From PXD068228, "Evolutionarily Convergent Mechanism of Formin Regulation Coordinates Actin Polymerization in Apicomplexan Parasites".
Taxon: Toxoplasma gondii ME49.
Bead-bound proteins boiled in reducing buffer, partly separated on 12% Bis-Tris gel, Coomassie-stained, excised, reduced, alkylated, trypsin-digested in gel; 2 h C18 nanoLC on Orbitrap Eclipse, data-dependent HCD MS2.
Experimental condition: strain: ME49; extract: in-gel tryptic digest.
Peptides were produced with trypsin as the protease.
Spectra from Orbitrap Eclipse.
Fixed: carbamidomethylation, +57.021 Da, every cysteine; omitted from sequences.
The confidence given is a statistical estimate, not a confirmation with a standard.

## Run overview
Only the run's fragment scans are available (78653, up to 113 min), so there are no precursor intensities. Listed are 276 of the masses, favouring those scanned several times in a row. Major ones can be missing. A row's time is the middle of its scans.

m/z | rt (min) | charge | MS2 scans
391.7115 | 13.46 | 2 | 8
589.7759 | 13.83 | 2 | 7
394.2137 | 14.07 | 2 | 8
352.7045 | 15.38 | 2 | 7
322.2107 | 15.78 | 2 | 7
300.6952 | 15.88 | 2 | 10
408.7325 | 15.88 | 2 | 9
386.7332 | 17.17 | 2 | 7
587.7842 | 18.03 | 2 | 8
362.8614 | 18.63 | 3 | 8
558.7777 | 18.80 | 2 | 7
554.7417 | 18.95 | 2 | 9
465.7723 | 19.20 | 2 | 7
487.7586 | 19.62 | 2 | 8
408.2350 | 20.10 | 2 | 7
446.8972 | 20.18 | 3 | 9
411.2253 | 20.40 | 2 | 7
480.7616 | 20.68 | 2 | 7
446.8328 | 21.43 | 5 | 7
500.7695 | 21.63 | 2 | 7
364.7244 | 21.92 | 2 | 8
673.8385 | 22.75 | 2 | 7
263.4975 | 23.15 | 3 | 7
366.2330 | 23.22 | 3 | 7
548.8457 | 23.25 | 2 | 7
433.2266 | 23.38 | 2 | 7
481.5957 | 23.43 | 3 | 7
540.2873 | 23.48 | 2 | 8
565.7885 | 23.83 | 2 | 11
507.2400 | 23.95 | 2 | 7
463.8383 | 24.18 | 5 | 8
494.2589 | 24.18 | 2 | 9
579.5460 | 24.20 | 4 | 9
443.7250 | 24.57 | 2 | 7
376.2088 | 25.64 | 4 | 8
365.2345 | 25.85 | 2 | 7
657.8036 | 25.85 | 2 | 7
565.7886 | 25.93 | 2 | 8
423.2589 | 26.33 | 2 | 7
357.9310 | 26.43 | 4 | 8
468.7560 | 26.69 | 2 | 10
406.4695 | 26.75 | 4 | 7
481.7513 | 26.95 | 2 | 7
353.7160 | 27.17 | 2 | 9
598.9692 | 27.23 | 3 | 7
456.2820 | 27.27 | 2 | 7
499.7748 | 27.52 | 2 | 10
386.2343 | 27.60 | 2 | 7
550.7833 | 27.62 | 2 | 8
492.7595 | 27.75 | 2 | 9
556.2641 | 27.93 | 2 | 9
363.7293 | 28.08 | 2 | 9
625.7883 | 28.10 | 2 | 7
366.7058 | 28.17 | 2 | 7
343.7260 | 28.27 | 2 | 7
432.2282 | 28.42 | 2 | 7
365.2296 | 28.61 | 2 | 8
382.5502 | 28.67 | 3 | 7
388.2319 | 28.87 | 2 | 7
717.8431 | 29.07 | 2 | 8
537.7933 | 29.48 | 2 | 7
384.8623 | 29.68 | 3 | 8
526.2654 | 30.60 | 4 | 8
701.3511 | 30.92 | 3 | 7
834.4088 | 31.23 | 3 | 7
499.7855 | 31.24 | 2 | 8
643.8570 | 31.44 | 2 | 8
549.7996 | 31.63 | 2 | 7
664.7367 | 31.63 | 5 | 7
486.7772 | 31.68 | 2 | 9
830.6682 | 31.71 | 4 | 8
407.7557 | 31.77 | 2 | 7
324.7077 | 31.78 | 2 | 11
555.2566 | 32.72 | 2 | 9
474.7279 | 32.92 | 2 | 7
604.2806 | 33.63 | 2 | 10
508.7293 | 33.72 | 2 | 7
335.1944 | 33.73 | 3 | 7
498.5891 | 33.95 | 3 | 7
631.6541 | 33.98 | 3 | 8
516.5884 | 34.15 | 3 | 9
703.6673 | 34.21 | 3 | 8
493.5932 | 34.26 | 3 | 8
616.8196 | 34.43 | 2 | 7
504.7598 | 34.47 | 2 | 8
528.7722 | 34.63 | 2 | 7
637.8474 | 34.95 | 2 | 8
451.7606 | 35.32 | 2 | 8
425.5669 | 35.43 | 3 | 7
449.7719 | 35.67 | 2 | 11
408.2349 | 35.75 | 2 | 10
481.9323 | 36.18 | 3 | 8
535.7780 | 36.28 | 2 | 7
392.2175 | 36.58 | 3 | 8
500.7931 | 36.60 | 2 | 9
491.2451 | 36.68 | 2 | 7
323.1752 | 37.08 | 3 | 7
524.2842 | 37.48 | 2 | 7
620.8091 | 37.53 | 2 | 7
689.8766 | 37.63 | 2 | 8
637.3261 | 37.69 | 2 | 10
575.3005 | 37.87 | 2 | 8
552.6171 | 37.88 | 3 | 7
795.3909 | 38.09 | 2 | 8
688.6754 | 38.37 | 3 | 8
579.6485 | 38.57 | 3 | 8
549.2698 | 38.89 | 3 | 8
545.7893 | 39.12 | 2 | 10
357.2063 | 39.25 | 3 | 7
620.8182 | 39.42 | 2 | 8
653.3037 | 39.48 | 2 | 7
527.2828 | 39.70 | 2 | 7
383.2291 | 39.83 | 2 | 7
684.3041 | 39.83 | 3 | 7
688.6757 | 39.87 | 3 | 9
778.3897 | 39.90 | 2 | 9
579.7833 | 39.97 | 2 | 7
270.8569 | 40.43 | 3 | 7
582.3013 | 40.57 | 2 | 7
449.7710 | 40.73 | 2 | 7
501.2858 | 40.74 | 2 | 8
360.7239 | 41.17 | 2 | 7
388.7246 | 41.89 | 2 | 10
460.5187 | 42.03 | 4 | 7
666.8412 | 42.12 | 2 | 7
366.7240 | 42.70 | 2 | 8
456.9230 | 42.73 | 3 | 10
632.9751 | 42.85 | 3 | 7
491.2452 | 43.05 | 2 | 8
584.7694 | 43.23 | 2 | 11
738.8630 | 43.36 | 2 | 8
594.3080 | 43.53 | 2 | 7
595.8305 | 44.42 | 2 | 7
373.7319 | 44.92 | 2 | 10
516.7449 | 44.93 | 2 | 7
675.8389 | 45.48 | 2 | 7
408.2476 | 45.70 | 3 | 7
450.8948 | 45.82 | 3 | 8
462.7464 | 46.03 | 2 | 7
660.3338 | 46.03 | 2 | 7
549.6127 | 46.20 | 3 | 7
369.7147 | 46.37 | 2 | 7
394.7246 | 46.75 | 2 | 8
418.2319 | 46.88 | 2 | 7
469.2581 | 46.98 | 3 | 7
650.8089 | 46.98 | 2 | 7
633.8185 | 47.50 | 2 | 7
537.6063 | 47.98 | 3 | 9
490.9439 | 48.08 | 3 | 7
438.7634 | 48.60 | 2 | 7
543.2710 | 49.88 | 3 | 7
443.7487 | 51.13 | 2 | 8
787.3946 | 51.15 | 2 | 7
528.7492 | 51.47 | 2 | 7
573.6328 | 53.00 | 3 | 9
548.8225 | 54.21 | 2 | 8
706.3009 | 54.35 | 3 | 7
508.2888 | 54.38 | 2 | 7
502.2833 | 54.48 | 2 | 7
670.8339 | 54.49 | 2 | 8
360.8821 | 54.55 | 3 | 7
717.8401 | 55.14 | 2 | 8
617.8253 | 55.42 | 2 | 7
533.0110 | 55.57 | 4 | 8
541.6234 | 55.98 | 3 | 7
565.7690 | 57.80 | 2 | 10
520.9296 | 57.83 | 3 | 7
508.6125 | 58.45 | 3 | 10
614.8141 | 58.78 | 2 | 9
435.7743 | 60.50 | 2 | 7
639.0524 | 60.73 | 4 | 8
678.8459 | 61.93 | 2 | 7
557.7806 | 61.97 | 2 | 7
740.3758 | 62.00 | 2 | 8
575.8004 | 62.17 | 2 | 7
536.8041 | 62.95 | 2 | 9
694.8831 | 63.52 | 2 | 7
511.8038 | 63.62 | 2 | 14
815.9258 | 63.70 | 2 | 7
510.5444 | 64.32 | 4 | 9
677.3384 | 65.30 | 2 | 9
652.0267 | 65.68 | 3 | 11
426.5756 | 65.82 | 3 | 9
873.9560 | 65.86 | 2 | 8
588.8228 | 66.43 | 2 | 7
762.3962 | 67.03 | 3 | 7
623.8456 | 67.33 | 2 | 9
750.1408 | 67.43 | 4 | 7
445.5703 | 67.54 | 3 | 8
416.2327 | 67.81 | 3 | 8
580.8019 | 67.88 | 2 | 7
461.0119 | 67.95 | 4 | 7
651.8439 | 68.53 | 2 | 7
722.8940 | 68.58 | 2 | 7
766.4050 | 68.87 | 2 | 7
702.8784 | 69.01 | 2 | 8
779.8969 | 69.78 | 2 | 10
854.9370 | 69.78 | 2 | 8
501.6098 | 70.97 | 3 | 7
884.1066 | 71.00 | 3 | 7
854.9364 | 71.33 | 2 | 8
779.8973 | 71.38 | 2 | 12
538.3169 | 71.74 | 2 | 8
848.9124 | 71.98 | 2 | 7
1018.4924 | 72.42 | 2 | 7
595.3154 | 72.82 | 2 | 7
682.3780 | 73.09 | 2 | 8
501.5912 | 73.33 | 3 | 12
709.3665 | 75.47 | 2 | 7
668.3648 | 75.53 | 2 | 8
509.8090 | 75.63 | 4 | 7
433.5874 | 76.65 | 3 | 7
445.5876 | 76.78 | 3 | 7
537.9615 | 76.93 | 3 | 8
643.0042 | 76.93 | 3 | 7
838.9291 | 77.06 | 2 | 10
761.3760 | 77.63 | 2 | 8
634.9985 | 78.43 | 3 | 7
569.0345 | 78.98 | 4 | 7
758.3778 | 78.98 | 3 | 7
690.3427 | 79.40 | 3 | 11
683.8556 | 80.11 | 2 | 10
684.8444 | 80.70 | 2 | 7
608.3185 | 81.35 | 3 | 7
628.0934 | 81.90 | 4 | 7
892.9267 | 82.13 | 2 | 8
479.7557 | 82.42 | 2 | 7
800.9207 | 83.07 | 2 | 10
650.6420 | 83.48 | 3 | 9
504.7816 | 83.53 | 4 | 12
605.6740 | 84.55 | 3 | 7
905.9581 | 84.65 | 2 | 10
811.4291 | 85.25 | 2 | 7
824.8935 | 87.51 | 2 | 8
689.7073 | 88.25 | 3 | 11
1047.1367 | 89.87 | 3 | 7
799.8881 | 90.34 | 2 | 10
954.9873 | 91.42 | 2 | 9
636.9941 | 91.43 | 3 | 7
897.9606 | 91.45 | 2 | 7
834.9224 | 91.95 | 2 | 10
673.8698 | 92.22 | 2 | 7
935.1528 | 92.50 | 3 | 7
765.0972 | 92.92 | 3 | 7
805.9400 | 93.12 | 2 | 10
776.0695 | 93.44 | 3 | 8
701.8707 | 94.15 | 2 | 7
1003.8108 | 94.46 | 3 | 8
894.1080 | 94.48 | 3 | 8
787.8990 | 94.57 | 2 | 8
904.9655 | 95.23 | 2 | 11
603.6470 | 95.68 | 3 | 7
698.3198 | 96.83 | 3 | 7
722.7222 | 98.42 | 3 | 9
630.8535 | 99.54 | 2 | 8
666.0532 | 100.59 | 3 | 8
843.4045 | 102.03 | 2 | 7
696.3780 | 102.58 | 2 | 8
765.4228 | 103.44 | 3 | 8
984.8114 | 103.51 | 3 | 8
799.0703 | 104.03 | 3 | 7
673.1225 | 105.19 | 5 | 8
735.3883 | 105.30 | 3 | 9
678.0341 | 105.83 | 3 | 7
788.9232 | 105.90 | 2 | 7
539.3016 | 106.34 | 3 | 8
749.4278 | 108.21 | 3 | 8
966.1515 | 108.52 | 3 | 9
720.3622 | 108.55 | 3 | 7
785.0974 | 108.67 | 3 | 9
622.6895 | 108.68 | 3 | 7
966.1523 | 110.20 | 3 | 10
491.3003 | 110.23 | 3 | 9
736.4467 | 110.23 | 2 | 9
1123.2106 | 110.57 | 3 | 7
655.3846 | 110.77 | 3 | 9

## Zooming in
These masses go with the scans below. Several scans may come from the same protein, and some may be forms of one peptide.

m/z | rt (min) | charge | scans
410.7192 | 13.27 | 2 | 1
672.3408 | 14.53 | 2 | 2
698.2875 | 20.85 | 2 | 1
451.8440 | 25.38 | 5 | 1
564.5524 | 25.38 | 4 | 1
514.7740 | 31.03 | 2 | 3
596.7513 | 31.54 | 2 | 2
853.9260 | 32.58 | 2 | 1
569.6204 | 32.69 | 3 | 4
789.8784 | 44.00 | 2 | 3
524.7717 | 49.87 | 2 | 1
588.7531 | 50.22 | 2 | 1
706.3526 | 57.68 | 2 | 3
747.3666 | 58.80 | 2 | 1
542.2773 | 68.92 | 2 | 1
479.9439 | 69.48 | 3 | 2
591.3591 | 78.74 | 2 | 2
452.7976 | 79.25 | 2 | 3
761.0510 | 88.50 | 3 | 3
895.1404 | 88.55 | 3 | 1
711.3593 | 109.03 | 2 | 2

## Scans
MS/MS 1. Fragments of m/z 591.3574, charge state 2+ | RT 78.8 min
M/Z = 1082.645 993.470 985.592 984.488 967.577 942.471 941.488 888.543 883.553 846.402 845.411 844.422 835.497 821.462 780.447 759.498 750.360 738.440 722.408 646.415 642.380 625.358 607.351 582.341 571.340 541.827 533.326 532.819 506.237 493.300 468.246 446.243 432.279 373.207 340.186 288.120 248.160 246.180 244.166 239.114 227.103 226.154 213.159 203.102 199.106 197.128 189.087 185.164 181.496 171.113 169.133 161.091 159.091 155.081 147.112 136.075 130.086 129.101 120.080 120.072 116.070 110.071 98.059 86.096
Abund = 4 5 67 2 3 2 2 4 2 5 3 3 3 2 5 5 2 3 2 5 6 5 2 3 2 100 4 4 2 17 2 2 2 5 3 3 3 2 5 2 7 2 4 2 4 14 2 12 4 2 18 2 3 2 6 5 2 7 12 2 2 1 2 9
Plausible peptides:
* VPPELLTALTK (high, 90%)
Peak identities:
m/z 86.10: imm(L/I)
m/z 129.10: y1-18
m/z 130.09: y1-17
m/z 147.11: y1
m/z 169.13: a2
m/z 197.13: b2
m/z 199.11: internal-PE-28
m/z 227.10: internal-PE
m/z 248.16: y2
m/z 340.19: internal-PEL
m/z 432.28: y4
m/z 493.30: y9^2
m/z 532.82: y10-18^2
m/z 533.33: y5
m/z 541.83: y10^2
m/z 625.36: internal-PELLTA
m/z 646.42: y6
m/z 759.50: y7
m/z 821.46: b8
m/z 888.54: y8
m/z 967.58: y9-18
m/z 985.59: y9
m/z 1082.65: y10

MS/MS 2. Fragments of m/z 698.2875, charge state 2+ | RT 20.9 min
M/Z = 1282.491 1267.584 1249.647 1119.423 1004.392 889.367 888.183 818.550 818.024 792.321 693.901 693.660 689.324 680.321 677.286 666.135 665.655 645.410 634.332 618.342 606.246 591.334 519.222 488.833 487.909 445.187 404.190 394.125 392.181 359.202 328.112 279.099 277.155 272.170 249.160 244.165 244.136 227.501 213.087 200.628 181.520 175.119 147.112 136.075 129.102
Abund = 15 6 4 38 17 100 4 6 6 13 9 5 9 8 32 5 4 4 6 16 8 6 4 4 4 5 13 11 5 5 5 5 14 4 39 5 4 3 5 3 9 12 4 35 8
Plausible peptides:
* IYDDPDASDNDR (very high, 99%)
Peak identities:
m/z 136.08: imm(Y)
m/z 175.12: y1
m/z 213.09: internal-DP
m/z 249.16: a2
m/z 277.16: b2
m/z 279.10: internal-YD
m/z 328.11: internal-DDP
m/z 392.18: b3
m/z 394.13: internal-YDD
m/z 404.19: y3
m/z 445.19: y8^2
m/z 519.22: y4
m/z 606.25: y5
m/z 677.29: y6
m/z 792.32: y7
m/z 889.37: y8
m/z 1004.39: y9
m/z 1119.42: y10
m/z 1282.49: y11

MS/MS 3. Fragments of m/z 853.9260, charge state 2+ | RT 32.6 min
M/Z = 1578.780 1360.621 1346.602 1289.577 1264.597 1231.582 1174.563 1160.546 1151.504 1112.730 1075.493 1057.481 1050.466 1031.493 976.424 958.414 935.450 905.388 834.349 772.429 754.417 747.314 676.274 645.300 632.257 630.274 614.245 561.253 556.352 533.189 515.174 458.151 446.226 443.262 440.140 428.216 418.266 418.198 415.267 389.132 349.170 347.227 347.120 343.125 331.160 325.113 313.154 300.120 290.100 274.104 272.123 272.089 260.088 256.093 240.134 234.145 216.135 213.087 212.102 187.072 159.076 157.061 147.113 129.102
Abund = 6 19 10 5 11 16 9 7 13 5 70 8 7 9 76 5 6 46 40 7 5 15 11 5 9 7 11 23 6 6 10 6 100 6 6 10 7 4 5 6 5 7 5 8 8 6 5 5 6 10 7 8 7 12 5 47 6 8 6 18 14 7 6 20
Plausible peptides:
* KGASVLTDGSDEEAISK (very high, 99%)
Peak identities:
m/z 129.10: y1-18
m/z 147.11: y1
m/z 216.14: y2-18
m/z 234.15: y2
m/z 240.13: b3-17
m/z 256.09: internal-TDG-18
m/z 260.09: internal-DGS
m/z 274.10: internal-TDG
m/z 347.23: y3
m/z 389.13: internal-GSDE
m/z 415.27: a5
m/z 418.27: y4
m/z 443.26: b5
m/z 556.35: b6
m/z 645.30: b13^2
m/z 754.42: b8-18
m/z 772.43: b8
m/z 935.45: y9
m/z 1031.49: b11
m/z 1050.47: y10
m/z 1151.50: y11
m/z 1160.55: b12
m/z 1264.60: y12
m/z 1289.58: b13
m/z 1360.62: b14
m/z 1578.78: y16

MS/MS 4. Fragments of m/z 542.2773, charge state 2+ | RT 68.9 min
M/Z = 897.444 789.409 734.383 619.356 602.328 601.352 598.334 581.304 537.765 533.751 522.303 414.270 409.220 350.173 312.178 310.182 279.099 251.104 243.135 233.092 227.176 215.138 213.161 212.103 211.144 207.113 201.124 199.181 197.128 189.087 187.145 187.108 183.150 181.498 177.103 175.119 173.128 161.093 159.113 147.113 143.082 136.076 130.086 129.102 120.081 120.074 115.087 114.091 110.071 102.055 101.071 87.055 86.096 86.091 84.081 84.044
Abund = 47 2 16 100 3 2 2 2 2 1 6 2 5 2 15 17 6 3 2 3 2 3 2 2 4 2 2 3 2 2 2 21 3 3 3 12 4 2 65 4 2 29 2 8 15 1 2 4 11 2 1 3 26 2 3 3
Plausible peptides:
* SVYDPLFSR (very high, 99%)
Peak identities:
m/z 86.10: imm(L/I)
m/z 120.08: imm(F)
m/z 136.08: imm(Y)
m/z 159.11: a2
m/z 175.12: y1
m/z 183.15: internal-PL-28
m/z 187.11: b2
m/z 211.14: internal-PL
m/z 251.10: internal-YD-28
m/z 279.10: internal-YD
m/z 310.18: y5^2
m/z 350.17: b3
m/z 409.22: y3
m/z 522.30: y4
m/z 601.35: y5-18
m/z 602.33: y5-17
m/z 619.36: y5
m/z 734.38: y6
m/z 897.44: y7

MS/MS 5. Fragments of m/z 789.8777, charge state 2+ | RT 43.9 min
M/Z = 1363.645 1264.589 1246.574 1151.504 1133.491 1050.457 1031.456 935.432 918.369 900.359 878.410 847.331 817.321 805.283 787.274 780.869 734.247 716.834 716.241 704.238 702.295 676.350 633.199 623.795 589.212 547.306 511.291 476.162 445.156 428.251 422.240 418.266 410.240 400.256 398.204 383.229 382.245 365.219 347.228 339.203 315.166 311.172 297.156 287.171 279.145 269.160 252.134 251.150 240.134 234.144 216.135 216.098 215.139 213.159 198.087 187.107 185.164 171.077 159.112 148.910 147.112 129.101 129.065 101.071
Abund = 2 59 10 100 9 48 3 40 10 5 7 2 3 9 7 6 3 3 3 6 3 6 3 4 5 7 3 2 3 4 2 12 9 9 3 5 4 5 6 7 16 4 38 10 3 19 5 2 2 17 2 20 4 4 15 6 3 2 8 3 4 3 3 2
Against scan 3, this peptide measures about 128.10 Da lighter. Recurring here: that scan's y1, y2, y3, y4, y9, y10, y11 and y12. Moved by the same mass: scan 3's b5 to 315.17 (b4 here), b6 to 428.25 (b5 here).
Plausible peptides:
* GASVLTDGSDEEAISK (very high, 99%)
Peak identities:
m/z 101.07: a2
m/z 129.07: b2
m/z 129.10: y1-18
m/z 147.11: y1
m/z 159.11: internal-SV-28
m/z 185.16: internal-VL-28
m/z 187.11: internal-SV
m/z 198.09: b3-18
m/z 213.16: internal-VL
m/z 215.14: internal-LT
m/z 216.10: b3
m/z 216.14: y2-18
m/z 234.14: y2
m/z 287.17: a4
m/z 297.16: b4-18
m/z 315.17: b4
m/z 347.23: y3
m/z 400.26: y4-18
m/z 410.24: b5-18
m/z 418.27: y4
m/z 428.25: b5
m/z 445.16: internal-DEEA
m/z 511.29: b6-18
m/z 547.31: y5
m/z 623.80: y12-18^2
m/z 676.35: y6
m/z 780.87: precursor-18^2
m/z 878.41: y8
m/z 935.43: y9
m/z 1050.46: y10
m/z 1133.49: y11-18
m/z 1151.50: y11
m/z 1246.57: y12-18
m/z 1264.59: y12
m/z 1363.65: y13

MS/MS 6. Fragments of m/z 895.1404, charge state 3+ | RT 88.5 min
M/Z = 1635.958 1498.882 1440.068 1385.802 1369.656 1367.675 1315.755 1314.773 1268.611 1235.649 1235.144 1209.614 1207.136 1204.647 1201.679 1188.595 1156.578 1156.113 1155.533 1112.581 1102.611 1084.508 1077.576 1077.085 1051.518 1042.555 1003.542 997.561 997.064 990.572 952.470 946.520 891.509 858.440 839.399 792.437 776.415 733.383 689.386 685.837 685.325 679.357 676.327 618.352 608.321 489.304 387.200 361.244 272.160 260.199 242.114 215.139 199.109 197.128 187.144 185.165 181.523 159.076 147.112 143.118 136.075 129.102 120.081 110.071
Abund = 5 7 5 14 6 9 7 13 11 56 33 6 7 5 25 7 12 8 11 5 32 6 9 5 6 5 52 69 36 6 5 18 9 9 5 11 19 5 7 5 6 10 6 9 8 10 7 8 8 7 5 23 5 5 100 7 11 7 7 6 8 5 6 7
Plausible peptides:
* TIGTSACPPYHLAIVVGGLSAEQTLK (very high, 99%)
Peak identities:
m/z 110.07: imm(H)
m/z 129.10: y1-18
m/z 136.08: imm(Y)
m/z 147.11: y1
m/z 159.08: internal-GT
m/z 187.14: a2
m/z 197.13: b2-18
m/z 215.14: b2
m/z 260.20: y2
m/z 272.16: b3
m/z 361.24: y3
m/z 489.30: y4
m/z 608.32: internal-PPYHL
m/z 618.35: y5
m/z 676.33: b13-18^2
m/z 679.36: internal-PPYHLA
m/z 685.33: b13^2
m/z 689.39: y6
m/z 776.42: y7
m/z 946.52: y9
m/z 997.06: y19^2
m/z 997.56: y19^2 iso1
m/z 1003.54: y10
m/z 1077.09: y20^2
m/z 1102.61: y11
m/z 1112.58: y21^2
m/z 1156.11: y22^2
m/z 1201.68: y12
m/z 1235.14: y24^2
m/z 1235.65: y24^2 iso1
m/z 1314.77: y13
m/z 1369.66: b13
m/z 1385.80: y14
m/z 1498.88: y15
m/z 1635.96: y16

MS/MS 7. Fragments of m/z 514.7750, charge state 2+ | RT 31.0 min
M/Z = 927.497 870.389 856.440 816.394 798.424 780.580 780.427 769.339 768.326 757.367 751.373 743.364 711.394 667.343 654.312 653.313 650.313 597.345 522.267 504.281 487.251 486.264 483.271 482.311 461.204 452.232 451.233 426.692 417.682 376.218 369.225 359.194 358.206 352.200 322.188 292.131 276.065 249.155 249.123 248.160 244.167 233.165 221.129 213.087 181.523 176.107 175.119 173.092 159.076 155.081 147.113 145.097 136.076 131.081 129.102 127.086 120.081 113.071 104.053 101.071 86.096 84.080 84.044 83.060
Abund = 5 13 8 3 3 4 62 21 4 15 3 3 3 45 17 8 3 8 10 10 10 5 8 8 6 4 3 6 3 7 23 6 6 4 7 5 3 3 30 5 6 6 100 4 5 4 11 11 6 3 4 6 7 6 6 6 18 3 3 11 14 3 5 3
Plausible peptides:
* TFLYQQTK (very high, 99%)
Peak identities:
m/z 84.04: imm(Q-17)
m/z 84.08: imm(K-17)
m/z 86.10: imm(L/I)
m/z 101.07: imm(Q)
m/z 120.08: imm(F)
m/z 129.10: y1-18
m/z 136.08: imm(Y)
m/z 147.11: y1
m/z 221.13: a2
m/z 248.16: y2
m/z 249.12: b2
m/z 292.13: internal-YQ
m/z 358.21: y3-18
m/z 359.19: y3-17
m/z 376.22: y3
m/z 486.26: y4-18
m/z 487.25: y4-17
m/z 504.28: y4
m/z 650.31: y5-17
m/z 667.34: y5
m/z 780.43: y6
m/z 927.50: y7

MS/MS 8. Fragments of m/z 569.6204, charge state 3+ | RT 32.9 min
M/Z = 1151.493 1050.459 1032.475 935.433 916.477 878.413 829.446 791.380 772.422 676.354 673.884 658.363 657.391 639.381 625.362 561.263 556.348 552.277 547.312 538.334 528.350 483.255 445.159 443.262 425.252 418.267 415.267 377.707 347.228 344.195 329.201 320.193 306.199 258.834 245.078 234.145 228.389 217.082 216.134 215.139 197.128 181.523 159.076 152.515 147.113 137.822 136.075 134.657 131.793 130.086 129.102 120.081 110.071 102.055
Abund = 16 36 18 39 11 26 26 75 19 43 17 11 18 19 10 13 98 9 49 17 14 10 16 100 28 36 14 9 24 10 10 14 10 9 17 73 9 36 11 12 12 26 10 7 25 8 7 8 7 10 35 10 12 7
The same neutral mass as scan 3, in a different charge state and at about the same time. Recurring here: scan 3's b6, b8, y1, y2, y3, y4, y9 and y10.
Plausible peptides:
* KGASVLTDGSDEEAISK (very high, 99%)
Peak identities:
m/z 102.06: imm(E)
m/z 120.08: b3-18^2
m/z 129.10: y1-18
m/z 130.09: y1-17
m/z 147.11: y1
m/z 159.08: internal-AS
m/z 197.13: internal-LT-18
m/z 215.14: internal-LT
m/z 216.13: y2-18
m/z 217.08: internal-TD
m/z 234.15: y2
m/z 245.08: internal-DE
m/z 320.19: b7-18^2
m/z 329.20: b7^2
m/z 344.20: b4
m/z 347.23: y3
m/z 377.71: b8-18^2
m/z 415.27: a5
m/z 418.27: y4
m/z 425.25: b5-18
m/z 443.26: b5
m/z 445.16: internal-DEEA
m/z 528.35: a6
m/z 538.33: b6-18
m/z 547.31: y5
m/z 556.35: b6
m/z 639.38: b7-18
m/z 657.39: b7
m/z 676.35: y6
m/z 772.42: b8
m/z 791.38: y7
m/z 829.45: b9
m/z 878.41: y8
m/z 916.48: b10
m/z 935.43: y9
m/z 1050.46: y10

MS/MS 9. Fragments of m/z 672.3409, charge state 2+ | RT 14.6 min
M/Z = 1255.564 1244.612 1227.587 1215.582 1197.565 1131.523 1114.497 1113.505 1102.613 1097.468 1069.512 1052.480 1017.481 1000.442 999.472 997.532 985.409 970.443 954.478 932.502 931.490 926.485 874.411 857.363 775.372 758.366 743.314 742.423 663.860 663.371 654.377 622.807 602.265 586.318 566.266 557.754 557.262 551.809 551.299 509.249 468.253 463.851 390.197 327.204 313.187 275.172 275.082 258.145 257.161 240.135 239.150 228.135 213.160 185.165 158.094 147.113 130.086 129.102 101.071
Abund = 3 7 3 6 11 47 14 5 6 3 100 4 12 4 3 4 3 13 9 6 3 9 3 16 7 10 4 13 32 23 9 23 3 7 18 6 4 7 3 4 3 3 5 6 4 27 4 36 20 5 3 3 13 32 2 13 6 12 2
Plausible peptides:
* VLNCDRPVDQK (very high, 99%)
Peak identities:
m/z 101.07: imm(Q)
m/z 129.10: y1-18
m/z 130.09: y1-17
m/z 147.11: y1
m/z 185.17: a2
m/z 213.16: b2
m/z 228.14: internal-LN
m/z 257.16: y2-18
m/z 258.15: y2-17
m/z 275.08: internal-NC
m/z 275.17: y2
m/z 327.20: b3
m/z 390.20: y3
m/z 509.25: y8^2
m/z 557.26: y9-18^2
m/z 557.75: y9-17^2
m/z 566.27: y9^2
m/z 586.32: y5
m/z 602.27: b5
m/z 622.81: y10^2
m/z 742.42: y6
m/z 758.37: b6
m/z 926.49: a8
m/z 954.48: b8
m/z 999.47: y8-18
m/z 1000.44: y8-17
m/z 1017.48: y8
m/z 1052.48: b9-17
m/z 1069.51: b9
m/z 1113.51: y9-18
m/z 1114.50: y9-17
m/z 1131.52: y9
m/z 1197.57: b10
m/z 1227.59: y10-17
m/z 1244.61: y10

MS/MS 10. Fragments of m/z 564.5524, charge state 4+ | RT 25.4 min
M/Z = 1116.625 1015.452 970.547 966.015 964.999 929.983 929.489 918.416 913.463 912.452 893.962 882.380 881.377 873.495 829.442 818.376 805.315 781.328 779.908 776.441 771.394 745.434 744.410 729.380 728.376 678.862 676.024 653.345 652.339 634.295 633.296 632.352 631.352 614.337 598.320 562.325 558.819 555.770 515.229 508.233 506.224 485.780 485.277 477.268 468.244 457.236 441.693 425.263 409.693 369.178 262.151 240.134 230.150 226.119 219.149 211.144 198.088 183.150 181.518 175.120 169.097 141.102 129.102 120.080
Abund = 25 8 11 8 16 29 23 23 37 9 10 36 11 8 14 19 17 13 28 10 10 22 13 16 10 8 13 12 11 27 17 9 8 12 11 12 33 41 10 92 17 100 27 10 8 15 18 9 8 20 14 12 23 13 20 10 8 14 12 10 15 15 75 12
Plausible peptides:
* TKPAAEVANQEPDKTLHLHR (very high, 99%)
Peak identities:
m/z 175.12: y1
m/z 230.15: b2
m/z 240.13: internal-PAA
m/z 369.18: internal-PAAE
m/z 425.26: y3
m/z 468.24: internal-PAAEV
m/z 558.82: y9^2
m/z 562.33: y4
m/z 598.32: b6
m/z 614.34: y10-18^2
m/z 676.02: y18^3
m/z 678.86: y11-17^2
m/z 771.39: y13-17^2
m/z 776.44: y6
m/z 779.91: y13^2
m/z 829.44: y14^2
m/z 893.96: y15^2
m/z 929.49: y16^2
m/z 929.98: y16^2 iso1
m/z 965.00: y17^2
m/z 1116.63: y9

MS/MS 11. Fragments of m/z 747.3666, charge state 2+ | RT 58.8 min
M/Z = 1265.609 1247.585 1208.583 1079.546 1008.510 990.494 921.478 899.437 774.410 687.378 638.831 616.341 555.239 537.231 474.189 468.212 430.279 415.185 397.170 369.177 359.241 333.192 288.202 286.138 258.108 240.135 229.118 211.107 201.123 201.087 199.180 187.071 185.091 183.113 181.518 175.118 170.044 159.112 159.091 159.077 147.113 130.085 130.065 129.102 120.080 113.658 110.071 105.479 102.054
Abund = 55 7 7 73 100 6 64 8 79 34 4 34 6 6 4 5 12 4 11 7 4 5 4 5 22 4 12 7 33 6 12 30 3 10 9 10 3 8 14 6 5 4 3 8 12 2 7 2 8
Plausible peptides:
* EVGEASFSAGEAALR (very high, 99%)
Peak identities:
m/z 102.05: a1
m/z 120.08: imm(F)
m/z 159.08: internal-AS
m/z 175.12: y1
m/z 187.07: internal-GE
m/z 201.09: internal-EA
m/z 201.12: a2
m/z 211.11: b2-18
m/z 229.12: b2
m/z 258.11: internal-GEA
m/z 286.14: b3
m/z 288.20: y2
m/z 359.24: y3
m/z 397.17: b4-18
m/z 415.19: b4
m/z 430.28: y4
m/z 468.21: b5-18
m/z 555.24: b6-18
m/z 616.34: y6
m/z 687.38: y7
m/z 774.41: y8
m/z 921.48: y9
m/z 990.49: y10-18
m/z 1008.51: y10
m/z 1079.55: y11
m/z 1208.58: y12
m/z 1265.61: y13

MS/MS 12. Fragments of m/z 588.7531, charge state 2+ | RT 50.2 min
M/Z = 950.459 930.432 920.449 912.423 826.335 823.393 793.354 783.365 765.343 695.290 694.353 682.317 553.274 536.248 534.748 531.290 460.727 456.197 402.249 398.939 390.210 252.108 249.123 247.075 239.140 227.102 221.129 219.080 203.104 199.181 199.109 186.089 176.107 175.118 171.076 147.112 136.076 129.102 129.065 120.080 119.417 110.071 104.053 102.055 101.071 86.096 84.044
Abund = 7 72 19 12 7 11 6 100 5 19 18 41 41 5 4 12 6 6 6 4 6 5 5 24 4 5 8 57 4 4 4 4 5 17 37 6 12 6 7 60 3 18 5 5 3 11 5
Plausible peptides:
* DMFTEYNTR (very high, 99%)
Peak identities:
m/z 84.04: imm(E-18)
m/z 102.06: imm(E)
m/z 104.05: imm(M)
m/z 120.08: imm(F)
m/z 136.08: imm(Y)
m/z 175.12: y1
m/z 219.08: a2
m/z 221.13: internal-FT-28
m/z 247.08: b2
m/z 249.12: internal-FT
m/z 390.21: y3
m/z 536.25: y4-17
m/z 553.27: y4
m/z 682.32: y5
m/z 783.37: y6
m/z 912.42: y7-18
m/z 930.43: y7

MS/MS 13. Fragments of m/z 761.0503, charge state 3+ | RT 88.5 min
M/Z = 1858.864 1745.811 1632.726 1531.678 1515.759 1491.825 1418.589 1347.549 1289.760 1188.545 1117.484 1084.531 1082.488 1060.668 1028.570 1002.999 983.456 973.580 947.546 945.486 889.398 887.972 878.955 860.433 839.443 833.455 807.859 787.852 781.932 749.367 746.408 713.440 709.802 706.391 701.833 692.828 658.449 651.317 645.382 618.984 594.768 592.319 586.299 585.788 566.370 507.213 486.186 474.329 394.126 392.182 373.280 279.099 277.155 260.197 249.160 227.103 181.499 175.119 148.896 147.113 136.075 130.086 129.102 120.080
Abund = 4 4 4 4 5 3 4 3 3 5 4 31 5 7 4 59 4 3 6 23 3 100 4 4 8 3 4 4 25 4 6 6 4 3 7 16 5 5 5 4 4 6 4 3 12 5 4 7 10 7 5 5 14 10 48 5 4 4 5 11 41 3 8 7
Compared with scan 2, this peptide measures about 885.57 Da heavier. Shared peaks include scan 2's b2 and b3. Shifted by that mass, divided by the ion's charge: scan 2's y3 to 1289.76 (y11 here), y5 to 1491.83 (y13 here), y8^2 to 887.97 (y16^2 here).
Plausible peptides:
* IYDDPDASDNDRFVALTLLK (very high, 99%)
Peak identities:
m/z 120.08: imm(F)
m/z 129.10: y1-18
m/z 130.09: y1-17
m/z 136.08: imm(Y)
m/z 147.11: y1
m/z 249.16: a2
m/z 260.20: y2
m/z 277.16: b2
m/z 279.10: internal-YD
m/z 373.28: y3
m/z 392.18: b3
m/z 394.13: internal-YDD
m/z 474.33: y4
m/z 486.19: internal-PDASD
m/z 507.21: b4
m/z 645.38: y11^2
m/z 658.45: y6
m/z 746.41: y13^2
m/z 781.93: y14^2
m/z 839.44: y15^2
m/z 887.97: y16^2
m/z 945.49: y17^2
m/z 1003.00: y18^2
m/z 1084.53: y19^2
m/z 1289.76: y11
m/z 1491.83: y13

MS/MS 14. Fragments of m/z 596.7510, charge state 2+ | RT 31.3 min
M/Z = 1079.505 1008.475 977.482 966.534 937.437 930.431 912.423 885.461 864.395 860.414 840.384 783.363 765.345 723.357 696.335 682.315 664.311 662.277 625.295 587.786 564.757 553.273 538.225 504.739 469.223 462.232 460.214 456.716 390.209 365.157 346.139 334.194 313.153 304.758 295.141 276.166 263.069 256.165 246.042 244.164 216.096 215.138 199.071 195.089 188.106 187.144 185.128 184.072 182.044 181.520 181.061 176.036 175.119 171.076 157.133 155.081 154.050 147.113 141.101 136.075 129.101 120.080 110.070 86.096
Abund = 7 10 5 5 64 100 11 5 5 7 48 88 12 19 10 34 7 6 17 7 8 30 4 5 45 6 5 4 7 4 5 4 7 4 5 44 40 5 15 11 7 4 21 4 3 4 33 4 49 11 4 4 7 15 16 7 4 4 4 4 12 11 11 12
Relative to scan 12, the neutral mass is about 16.00 Da heavier. The peaks in common include that scan's y1, y3, y4, y5, y6 and y7. Moved by the same mass: scan 12's b2 to 263.07.
Plausible peptides:
* DM(ox)FTEYNTR (very high, 99%)
Peak identities:
m/z 120.08: imm(F)
m/z 136.08: imm(Y)
m/z 175.12: y1
m/z 199.07: b2-64
m/z 216.10: internal-NT
m/z 263.07: b2
m/z 276.17: y2
m/z 346.14: b3-64
m/z 390.21: y3
m/z 456.72: y7-18^2
m/z 553.27: y4
m/z 664.31: y5-18
m/z 682.32: y5
m/z 765.35: y6-18
m/z 783.36: y6
m/z 912.42: y7-18
m/z 930.43: y7
Looks chimeric with: LAAPGSAYADTR/2 at m/z 596.80, with b2 185.13, b3 256.17, y4 462.23, y5 625.30, y6 696.34, y8 840.38, y9 937.44, y10 1008.48, y11 1079.51

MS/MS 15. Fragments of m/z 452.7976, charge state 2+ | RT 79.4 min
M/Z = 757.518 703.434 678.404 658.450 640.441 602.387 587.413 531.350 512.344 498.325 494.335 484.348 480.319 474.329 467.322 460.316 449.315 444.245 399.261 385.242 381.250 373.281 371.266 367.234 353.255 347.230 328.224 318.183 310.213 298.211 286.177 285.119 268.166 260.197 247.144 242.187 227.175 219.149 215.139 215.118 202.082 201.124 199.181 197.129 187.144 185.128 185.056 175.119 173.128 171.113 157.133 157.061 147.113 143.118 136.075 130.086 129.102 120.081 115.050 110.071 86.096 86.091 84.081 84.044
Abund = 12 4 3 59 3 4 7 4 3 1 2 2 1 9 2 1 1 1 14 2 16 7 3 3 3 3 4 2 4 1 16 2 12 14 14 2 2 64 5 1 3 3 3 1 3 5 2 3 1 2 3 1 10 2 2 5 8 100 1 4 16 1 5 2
Against scan 13, this peptide measures about 1376.55 Da lighter. Shared peaks include that scan's y1, y2, y3, y4 and y6.
Plausible peptides:
* FVALTLLK (very high, 99%)
Peak identities:
m/z 84.08: imm(K-17)
m/z 86.10: imm(L/I)
m/z 120.08: imm(F)
m/z 129.10: y1-18
m/z 130.09: y1-17
m/z 143.12: internal-VA-28
m/z 147.11: y1
m/z 157.13: internal-AL-28
m/z 171.11: internal-VA
m/z 185.13: internal-AL
m/z 187.14: internal-LT-28
m/z 197.13: internal-LT-18
m/z 199.18: internal-LL-28
m/z 215.14: internal-LT
m/z 219.15: a2
m/z 227.18: internal-LL
m/z 242.19: y2-18
m/z 247.14: b2
m/z 260.20: y2
m/z 268.17: internal-ALT-18
m/z 286.18: internal-ALT
m/z 310.21: internal-LTL-18
m/z 318.18: b3
m/z 328.22: internal-LTL
m/z 373.28: y3
m/z 385.24: internal-VALT
m/z 399.26: internal-ALTL
m/z 474.33: y4
m/z 587.41: y5
m/z 640.44: y6-18
m/z 658.45: y6
m/z 757.52: y7

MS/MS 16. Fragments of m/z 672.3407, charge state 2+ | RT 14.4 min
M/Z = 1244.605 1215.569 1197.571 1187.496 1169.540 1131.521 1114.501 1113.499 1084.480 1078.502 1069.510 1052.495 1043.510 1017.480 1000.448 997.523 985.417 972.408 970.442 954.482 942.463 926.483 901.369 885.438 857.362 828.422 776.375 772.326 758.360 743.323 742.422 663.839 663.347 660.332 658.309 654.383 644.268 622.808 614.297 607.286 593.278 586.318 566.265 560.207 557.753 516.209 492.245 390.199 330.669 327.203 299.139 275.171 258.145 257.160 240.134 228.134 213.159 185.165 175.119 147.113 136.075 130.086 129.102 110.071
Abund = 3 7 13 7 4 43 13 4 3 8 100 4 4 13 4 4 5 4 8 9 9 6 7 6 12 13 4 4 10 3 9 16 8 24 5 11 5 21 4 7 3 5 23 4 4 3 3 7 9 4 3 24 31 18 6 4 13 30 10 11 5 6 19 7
The same precursor as scan 9 and at about the same time. Recurring here: that scan's y3, y5, y6, y8, y9, y9^2, y10 and y10^2.
Plausible peptides:
* VLNCDRPVDQK (very high, 99%)
Peak identities:
m/z 129.10: y1-18
m/z 130.09: y1-17
m/z 147.11: y1
m/z 185.17: a2
m/z 213.16: b2
m/z 228.13: internal-LN
m/z 257.16: y2-18
m/z 258.15: y2-17
m/z 275.17: y2
m/z 327.20: b3
m/z 390.20: y3
m/z 557.75: y9-17^2
m/z 566.27: y9^2
m/z 586.32: y5
m/z 614.30: y10-17^2
m/z 622.81: y10^2
m/z 742.42: y6
m/z 758.36: b6
m/z 926.48: a8
m/z 954.48: b8
m/z 1000.45: y8-17
m/z 1017.48: y8
m/z 1069.51: b9
m/z 1114.50: y9-17
m/z 1131.52: y9
m/z 1197.57: b10
m/z 1244.61: y10

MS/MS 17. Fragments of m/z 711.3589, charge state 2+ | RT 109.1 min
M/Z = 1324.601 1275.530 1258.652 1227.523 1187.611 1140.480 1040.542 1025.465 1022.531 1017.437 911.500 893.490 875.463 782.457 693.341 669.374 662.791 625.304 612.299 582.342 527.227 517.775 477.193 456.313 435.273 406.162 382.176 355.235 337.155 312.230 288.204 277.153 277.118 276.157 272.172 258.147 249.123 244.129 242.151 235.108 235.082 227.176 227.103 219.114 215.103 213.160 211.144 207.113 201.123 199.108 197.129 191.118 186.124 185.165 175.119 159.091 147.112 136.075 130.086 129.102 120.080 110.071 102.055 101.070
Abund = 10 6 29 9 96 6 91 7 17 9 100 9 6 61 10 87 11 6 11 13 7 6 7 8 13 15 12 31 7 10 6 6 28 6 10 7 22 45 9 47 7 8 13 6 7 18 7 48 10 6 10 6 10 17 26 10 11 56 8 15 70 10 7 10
Plausible peptides:
* YAFEEISFFLR (very high, 99%)
Peak identities:
m/z 102.06: imm(E)
m/z 120.08: imm(F)
m/z 136.08: imm(Y)
m/z 175.12: y1
m/z 191.12: internal-AF-28
m/z 201.12: internal-IS
m/z 207.11: a2
m/z 219.11: internal-AF
m/z 235.11: b2
m/z 249.12: internal-FE-28
m/z 277.12: internal-FE
m/z 288.20: y2
m/z 382.18: b3
m/z 406.16: internal-FEE
m/z 435.27: y3
m/z 582.34: y4
m/z 669.37: y5
m/z 782.46: y6
m/z 893.49: y7-18
m/z 911.50: y7
m/z 1022.53: y8-18
m/z 1040.54: y8
m/z 1187.61: y9
m/z 1258.65: y10

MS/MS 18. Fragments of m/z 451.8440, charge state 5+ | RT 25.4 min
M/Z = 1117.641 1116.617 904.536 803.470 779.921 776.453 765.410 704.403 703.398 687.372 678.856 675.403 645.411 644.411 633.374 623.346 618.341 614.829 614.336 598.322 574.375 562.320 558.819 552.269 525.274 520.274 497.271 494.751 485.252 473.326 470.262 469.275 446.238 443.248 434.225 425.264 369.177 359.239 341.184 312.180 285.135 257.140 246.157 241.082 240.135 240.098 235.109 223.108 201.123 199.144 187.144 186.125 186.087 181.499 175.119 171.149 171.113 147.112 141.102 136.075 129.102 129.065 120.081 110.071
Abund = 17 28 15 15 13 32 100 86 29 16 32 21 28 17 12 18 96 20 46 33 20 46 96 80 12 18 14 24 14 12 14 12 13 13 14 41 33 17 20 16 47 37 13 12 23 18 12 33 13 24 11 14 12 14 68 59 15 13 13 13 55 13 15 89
The same neutral mass as scan 10, in a different charge state and at about the same time. Recurring here: that scan's b6, y1, y3, y4, y6, y9, y9^2 and y13^2.
Plausible peptides:
* TKPAAEVANQEPDKTLHLHR (very high, 99%)
Peak identities:
m/z 110.07: imm(H)
m/z 175.12: y1
m/z 240.14: internal-PAA
m/z 312.18: y2
m/z 341.18: internal-PDK
m/z 369.18: internal-PAAE
m/z 425.26: y3
m/z 469.28: b5
m/z 520.27: y13^3
m/z 558.82: y9^2
m/z 562.32: y4
m/z 598.32: b6
m/z 614.34: y10-18^2
m/z 614.83: y10-17^2
m/z 623.35: y10^2
m/z 675.40: y5
m/z 678.86: y11-17^2
m/z 687.37: y11^2
m/z 776.45: y6
m/z 779.92: y13^2
m/z 904.54: y7
m/z 1116.62: y9

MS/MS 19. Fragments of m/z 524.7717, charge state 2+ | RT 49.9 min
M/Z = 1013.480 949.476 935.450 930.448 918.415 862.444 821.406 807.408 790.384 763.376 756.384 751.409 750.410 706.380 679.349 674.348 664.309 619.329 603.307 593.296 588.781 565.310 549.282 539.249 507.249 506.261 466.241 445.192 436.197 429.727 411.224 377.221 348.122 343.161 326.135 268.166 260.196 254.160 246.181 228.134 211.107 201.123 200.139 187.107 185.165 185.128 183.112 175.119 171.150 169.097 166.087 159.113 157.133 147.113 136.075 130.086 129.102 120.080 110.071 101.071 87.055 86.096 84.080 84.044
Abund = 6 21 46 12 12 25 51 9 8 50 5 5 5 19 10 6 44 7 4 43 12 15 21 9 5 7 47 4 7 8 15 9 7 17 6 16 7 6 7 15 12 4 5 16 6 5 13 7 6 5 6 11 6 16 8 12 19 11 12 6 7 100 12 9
Plausible peptides:
* LNDLSEMVK (very high, 99%)
Peak identities:
m/z 84.04: imm(E-18)
m/z 84.08: imm(K-17)
m/z 86.10: imm(L/I)
m/z 87.06: imm(N)
m/z 129.10: y1-18
m/z 130.09: y1-17
m/z 147.11: y1
m/z 183.11: internal-LS-18
m/z 200.14: a2
m/z 201.12: internal-LS
m/z 211.11: b2-17
m/z 228.13: b2
m/z 246.18: y2
m/z 326.14: b3-17
m/z 343.16: b3
m/z 348.12: internal-SEM
m/z 377.22: y3
m/z 445.19: internal-DLSE
m/z 506.26: y4
m/z 593.30: y5
m/z 706.38: y6
m/z 821.41: y7
m/z 918.42: y8-17
m/z 935.45: y8

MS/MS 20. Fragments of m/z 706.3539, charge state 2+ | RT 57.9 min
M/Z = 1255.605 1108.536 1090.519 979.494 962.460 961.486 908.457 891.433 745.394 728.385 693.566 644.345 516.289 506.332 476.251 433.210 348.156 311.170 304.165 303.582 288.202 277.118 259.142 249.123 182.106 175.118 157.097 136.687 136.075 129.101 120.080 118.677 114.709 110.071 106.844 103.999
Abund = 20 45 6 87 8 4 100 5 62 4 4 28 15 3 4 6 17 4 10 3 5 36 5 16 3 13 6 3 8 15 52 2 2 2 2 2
Plausible peptides:
* GVFEAYTQNNLR (very high, 99%)
Peak identities:
m/z 120.08: imm(F)
m/z 129.10: a2
m/z 136.08: imm(Y)
m/z 157.10: b2
m/z 175.12: y1
m/z 249.12: internal-FE-28
m/z 277.12: internal-FE
m/z 288.20: y2
m/z 304.17: b3
m/z 348.16: internal-FEA
m/z 433.21: b4
m/z 516.29: y4
m/z 644.35: y5
m/z 745.39: y6
m/z 891.43: y7-17
m/z 908.46: y7
m/z 961.49: y8-18
m/z 962.46: y8-17
m/z 979.49: y8
m/z 1090.52: y9-18
m/z 1108.54: y9
m/z 1255.61: y10

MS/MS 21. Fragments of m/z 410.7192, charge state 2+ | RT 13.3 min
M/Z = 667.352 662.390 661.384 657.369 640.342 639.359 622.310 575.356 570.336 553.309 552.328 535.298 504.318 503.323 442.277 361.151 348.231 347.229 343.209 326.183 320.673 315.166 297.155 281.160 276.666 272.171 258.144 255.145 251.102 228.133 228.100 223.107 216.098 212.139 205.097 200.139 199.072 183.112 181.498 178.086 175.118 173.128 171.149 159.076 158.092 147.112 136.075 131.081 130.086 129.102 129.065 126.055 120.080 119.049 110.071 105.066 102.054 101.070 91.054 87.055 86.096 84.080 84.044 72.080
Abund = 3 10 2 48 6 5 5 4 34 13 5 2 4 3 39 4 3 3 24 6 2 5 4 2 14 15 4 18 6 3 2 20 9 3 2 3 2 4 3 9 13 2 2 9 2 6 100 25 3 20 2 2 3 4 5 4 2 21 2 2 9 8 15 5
Plausible peptides:
* YSQVAPR (very high, 99%)
Peak identities:
m/z 72.08: imm(V)
m/z 84.04: imm(Q-17)
m/z 101.07: imm(Q)
m/z 136.08: imm(Y)
m/z 158.09: y1-17
m/z 175.12: y1
m/z 200.14: internal-QV-28
m/z 216.10: internal-SQ
m/z 223.11: a2
m/z 228.13: internal-QV
m/z 251.10: b2
m/z 255.15: y2-17
m/z 272.17: y2
m/z 297.16: internal-SQV-18
m/z 315.17: internal-SQV
m/z 320.67: y6-17^2
m/z 326.18: y3-17
m/z 343.21: y3
m/z 361.15: b3-18
m/z 442.28: y4
m/z 553.31: y5-17
m/z 570.34: y5
m/z 639.36: y6-18
m/z 640.34: y6-17
m/z 657.37: y6

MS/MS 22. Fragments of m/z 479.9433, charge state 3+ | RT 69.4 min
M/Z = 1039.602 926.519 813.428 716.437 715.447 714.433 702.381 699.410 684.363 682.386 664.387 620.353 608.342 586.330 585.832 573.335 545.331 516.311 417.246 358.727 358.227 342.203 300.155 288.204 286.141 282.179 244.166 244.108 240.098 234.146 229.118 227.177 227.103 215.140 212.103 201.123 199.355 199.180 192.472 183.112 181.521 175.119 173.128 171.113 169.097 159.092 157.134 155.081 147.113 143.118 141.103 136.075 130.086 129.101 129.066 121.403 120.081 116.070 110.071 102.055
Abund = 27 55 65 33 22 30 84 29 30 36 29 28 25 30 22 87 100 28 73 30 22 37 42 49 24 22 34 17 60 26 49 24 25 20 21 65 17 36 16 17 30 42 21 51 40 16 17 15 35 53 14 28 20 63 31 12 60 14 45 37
Plausible peptides:
* VADILLMHPTISK (very high, 99%)
Peak identities:
m/z 110.07: imm(H)
m/z 129.10: y1-18
m/z 130.09: y1-17
m/z 143.12: a2
m/z 147.11: y1
m/z 171.11: b2
m/z 234.15: y2
m/z 286.14: b3
m/z 300.16: internal-ADI
m/z 342.20: internal-DIL
m/z 545.33: y5
m/z 664.39: y6-18
m/z 682.39: y6
m/z 813.43: y7
m/z 926.52: y8
m/z 1039.60: y9

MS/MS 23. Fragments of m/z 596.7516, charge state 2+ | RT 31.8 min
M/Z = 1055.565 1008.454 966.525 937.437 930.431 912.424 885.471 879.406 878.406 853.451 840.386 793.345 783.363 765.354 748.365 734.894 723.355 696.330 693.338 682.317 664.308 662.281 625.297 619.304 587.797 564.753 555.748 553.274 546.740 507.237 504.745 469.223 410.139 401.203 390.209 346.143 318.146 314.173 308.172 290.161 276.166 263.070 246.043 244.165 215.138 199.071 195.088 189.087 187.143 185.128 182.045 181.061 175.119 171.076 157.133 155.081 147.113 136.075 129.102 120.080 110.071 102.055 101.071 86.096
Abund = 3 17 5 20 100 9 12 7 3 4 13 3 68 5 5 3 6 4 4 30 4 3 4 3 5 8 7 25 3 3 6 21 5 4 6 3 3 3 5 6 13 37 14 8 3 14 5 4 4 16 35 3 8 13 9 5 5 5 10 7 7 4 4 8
Same precursor as scan 14 and at about the same time. Shared peaks include that scan's b2, y1, y2, y3, y4, y5, y6 and y7.
Plausible peptides:
* DM(ox)FTEYNTR (very high, 99%)
Peak identities:
m/z 102.06: imm(E)
m/z 120.08: imm(F)
m/z 136.08: imm(Y)
m/z 175.12: y1
m/z 199.07: b2-64
m/z 263.07: b2
m/z 276.17: y2
m/z 390.21: y3
m/z 410.14: b3
m/z 553.27: y4
m/z 564.75: precursor-64^2
m/z 664.31: y5-18
m/z 682.32: y5
m/z 765.35: y6-18
m/z 783.36: y6
m/z 912.42: y7-18
m/z 930.43: y7
Looks chimeric with: LAAPGSAYADTR/2 at m/z 596.80, with b2 185.13, y5 625.30, y6 696.33, y8 840.39, y9 937.44

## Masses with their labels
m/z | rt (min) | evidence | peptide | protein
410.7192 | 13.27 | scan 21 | YSQVAPR | Fumarate hydratase (S8EVV6)
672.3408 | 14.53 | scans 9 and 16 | VLNCDRPVDQK | Fumarate hydratase (S8EVV6)
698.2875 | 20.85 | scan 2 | IYDDPDASDNDR | Fumarate hydratase (S8EVV6)
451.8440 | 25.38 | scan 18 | TKPAAEVANQEPDKTLHLHR | FHA domain-containing protein (S8F3D9)
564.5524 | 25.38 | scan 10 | TKPAAEVANQEPDKTLHLHR | FHA domain-containing protein (S8F3D9)
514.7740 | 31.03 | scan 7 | TFLYQQTK | Fumarate hydratase (S8EVV6)
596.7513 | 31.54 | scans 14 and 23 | DM(ox)FTEYNTR | Fumarate hydratase (S8EVV6)
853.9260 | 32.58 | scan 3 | KGASVLTDGSDEEAISK | Fumarate hydratase (S8EVV6)
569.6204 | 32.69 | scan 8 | KGASVLTDGSDEEAISK | Fumarate hydratase (S8EVV6)
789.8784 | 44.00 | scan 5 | GASVLTDGSDEEAISK | Fumarate hydratase (S8EVV6)
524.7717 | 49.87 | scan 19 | LNDLSEMVK | Fumarate hydratase (S8EVV6)
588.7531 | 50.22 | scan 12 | DMFTEYNTR | Fumarate hydratase (S8EVV6)
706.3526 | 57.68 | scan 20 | GVFEAYTQNNLR | Fumarate hydratase (S8EVV6)
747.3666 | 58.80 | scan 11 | EVGEASFSAGEAALR | FHA domain-containing protein (S8F3D9)
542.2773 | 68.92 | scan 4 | SVYDPLFSR | FHA domain-containing protein (S8F3D9)
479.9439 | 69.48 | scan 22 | VADILLMHPTISK | FHA domain-containing protein (S8F3D9)
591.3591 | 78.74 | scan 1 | VPPELLTALTK | Fumarate hydratase (S8EVV6)
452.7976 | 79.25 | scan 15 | FVALTLLK | Fumarate hydratase (S8EVV6)
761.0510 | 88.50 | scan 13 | IYDDPDASDNDRFVALTLLK | Fumarate hydratase (S8EVV6)
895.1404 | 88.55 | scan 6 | TIGTSACPPYHLAIVVGGLSAEQTLK | Fumarate hydratase (S8EVV6)
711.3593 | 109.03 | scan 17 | YAFEEISFFLR | Fumarate hydratase (S8EVV6)

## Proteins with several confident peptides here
- Scans 1, 2, 3, 5, 6, 7, 8, 9, 12, 13, 14, 15, 16, 17, 19, 20, 21 and 23: 14 peptides of Fumarate hydratase (TGME49_267330, S8EVV6). These scans cover residues 236-246, 250-258, 272-293, 303-322, 347-391, 423-430 and 448-473 of its 776 residues.
- Scans 4, 10, 11, 18 and 22: 4 peptides of FHA domain-containing protein (TGME49_201790, S8F3D9). These scans cover residues 19-27, 76-90, 427-446 and 458-470 of its 556 residues.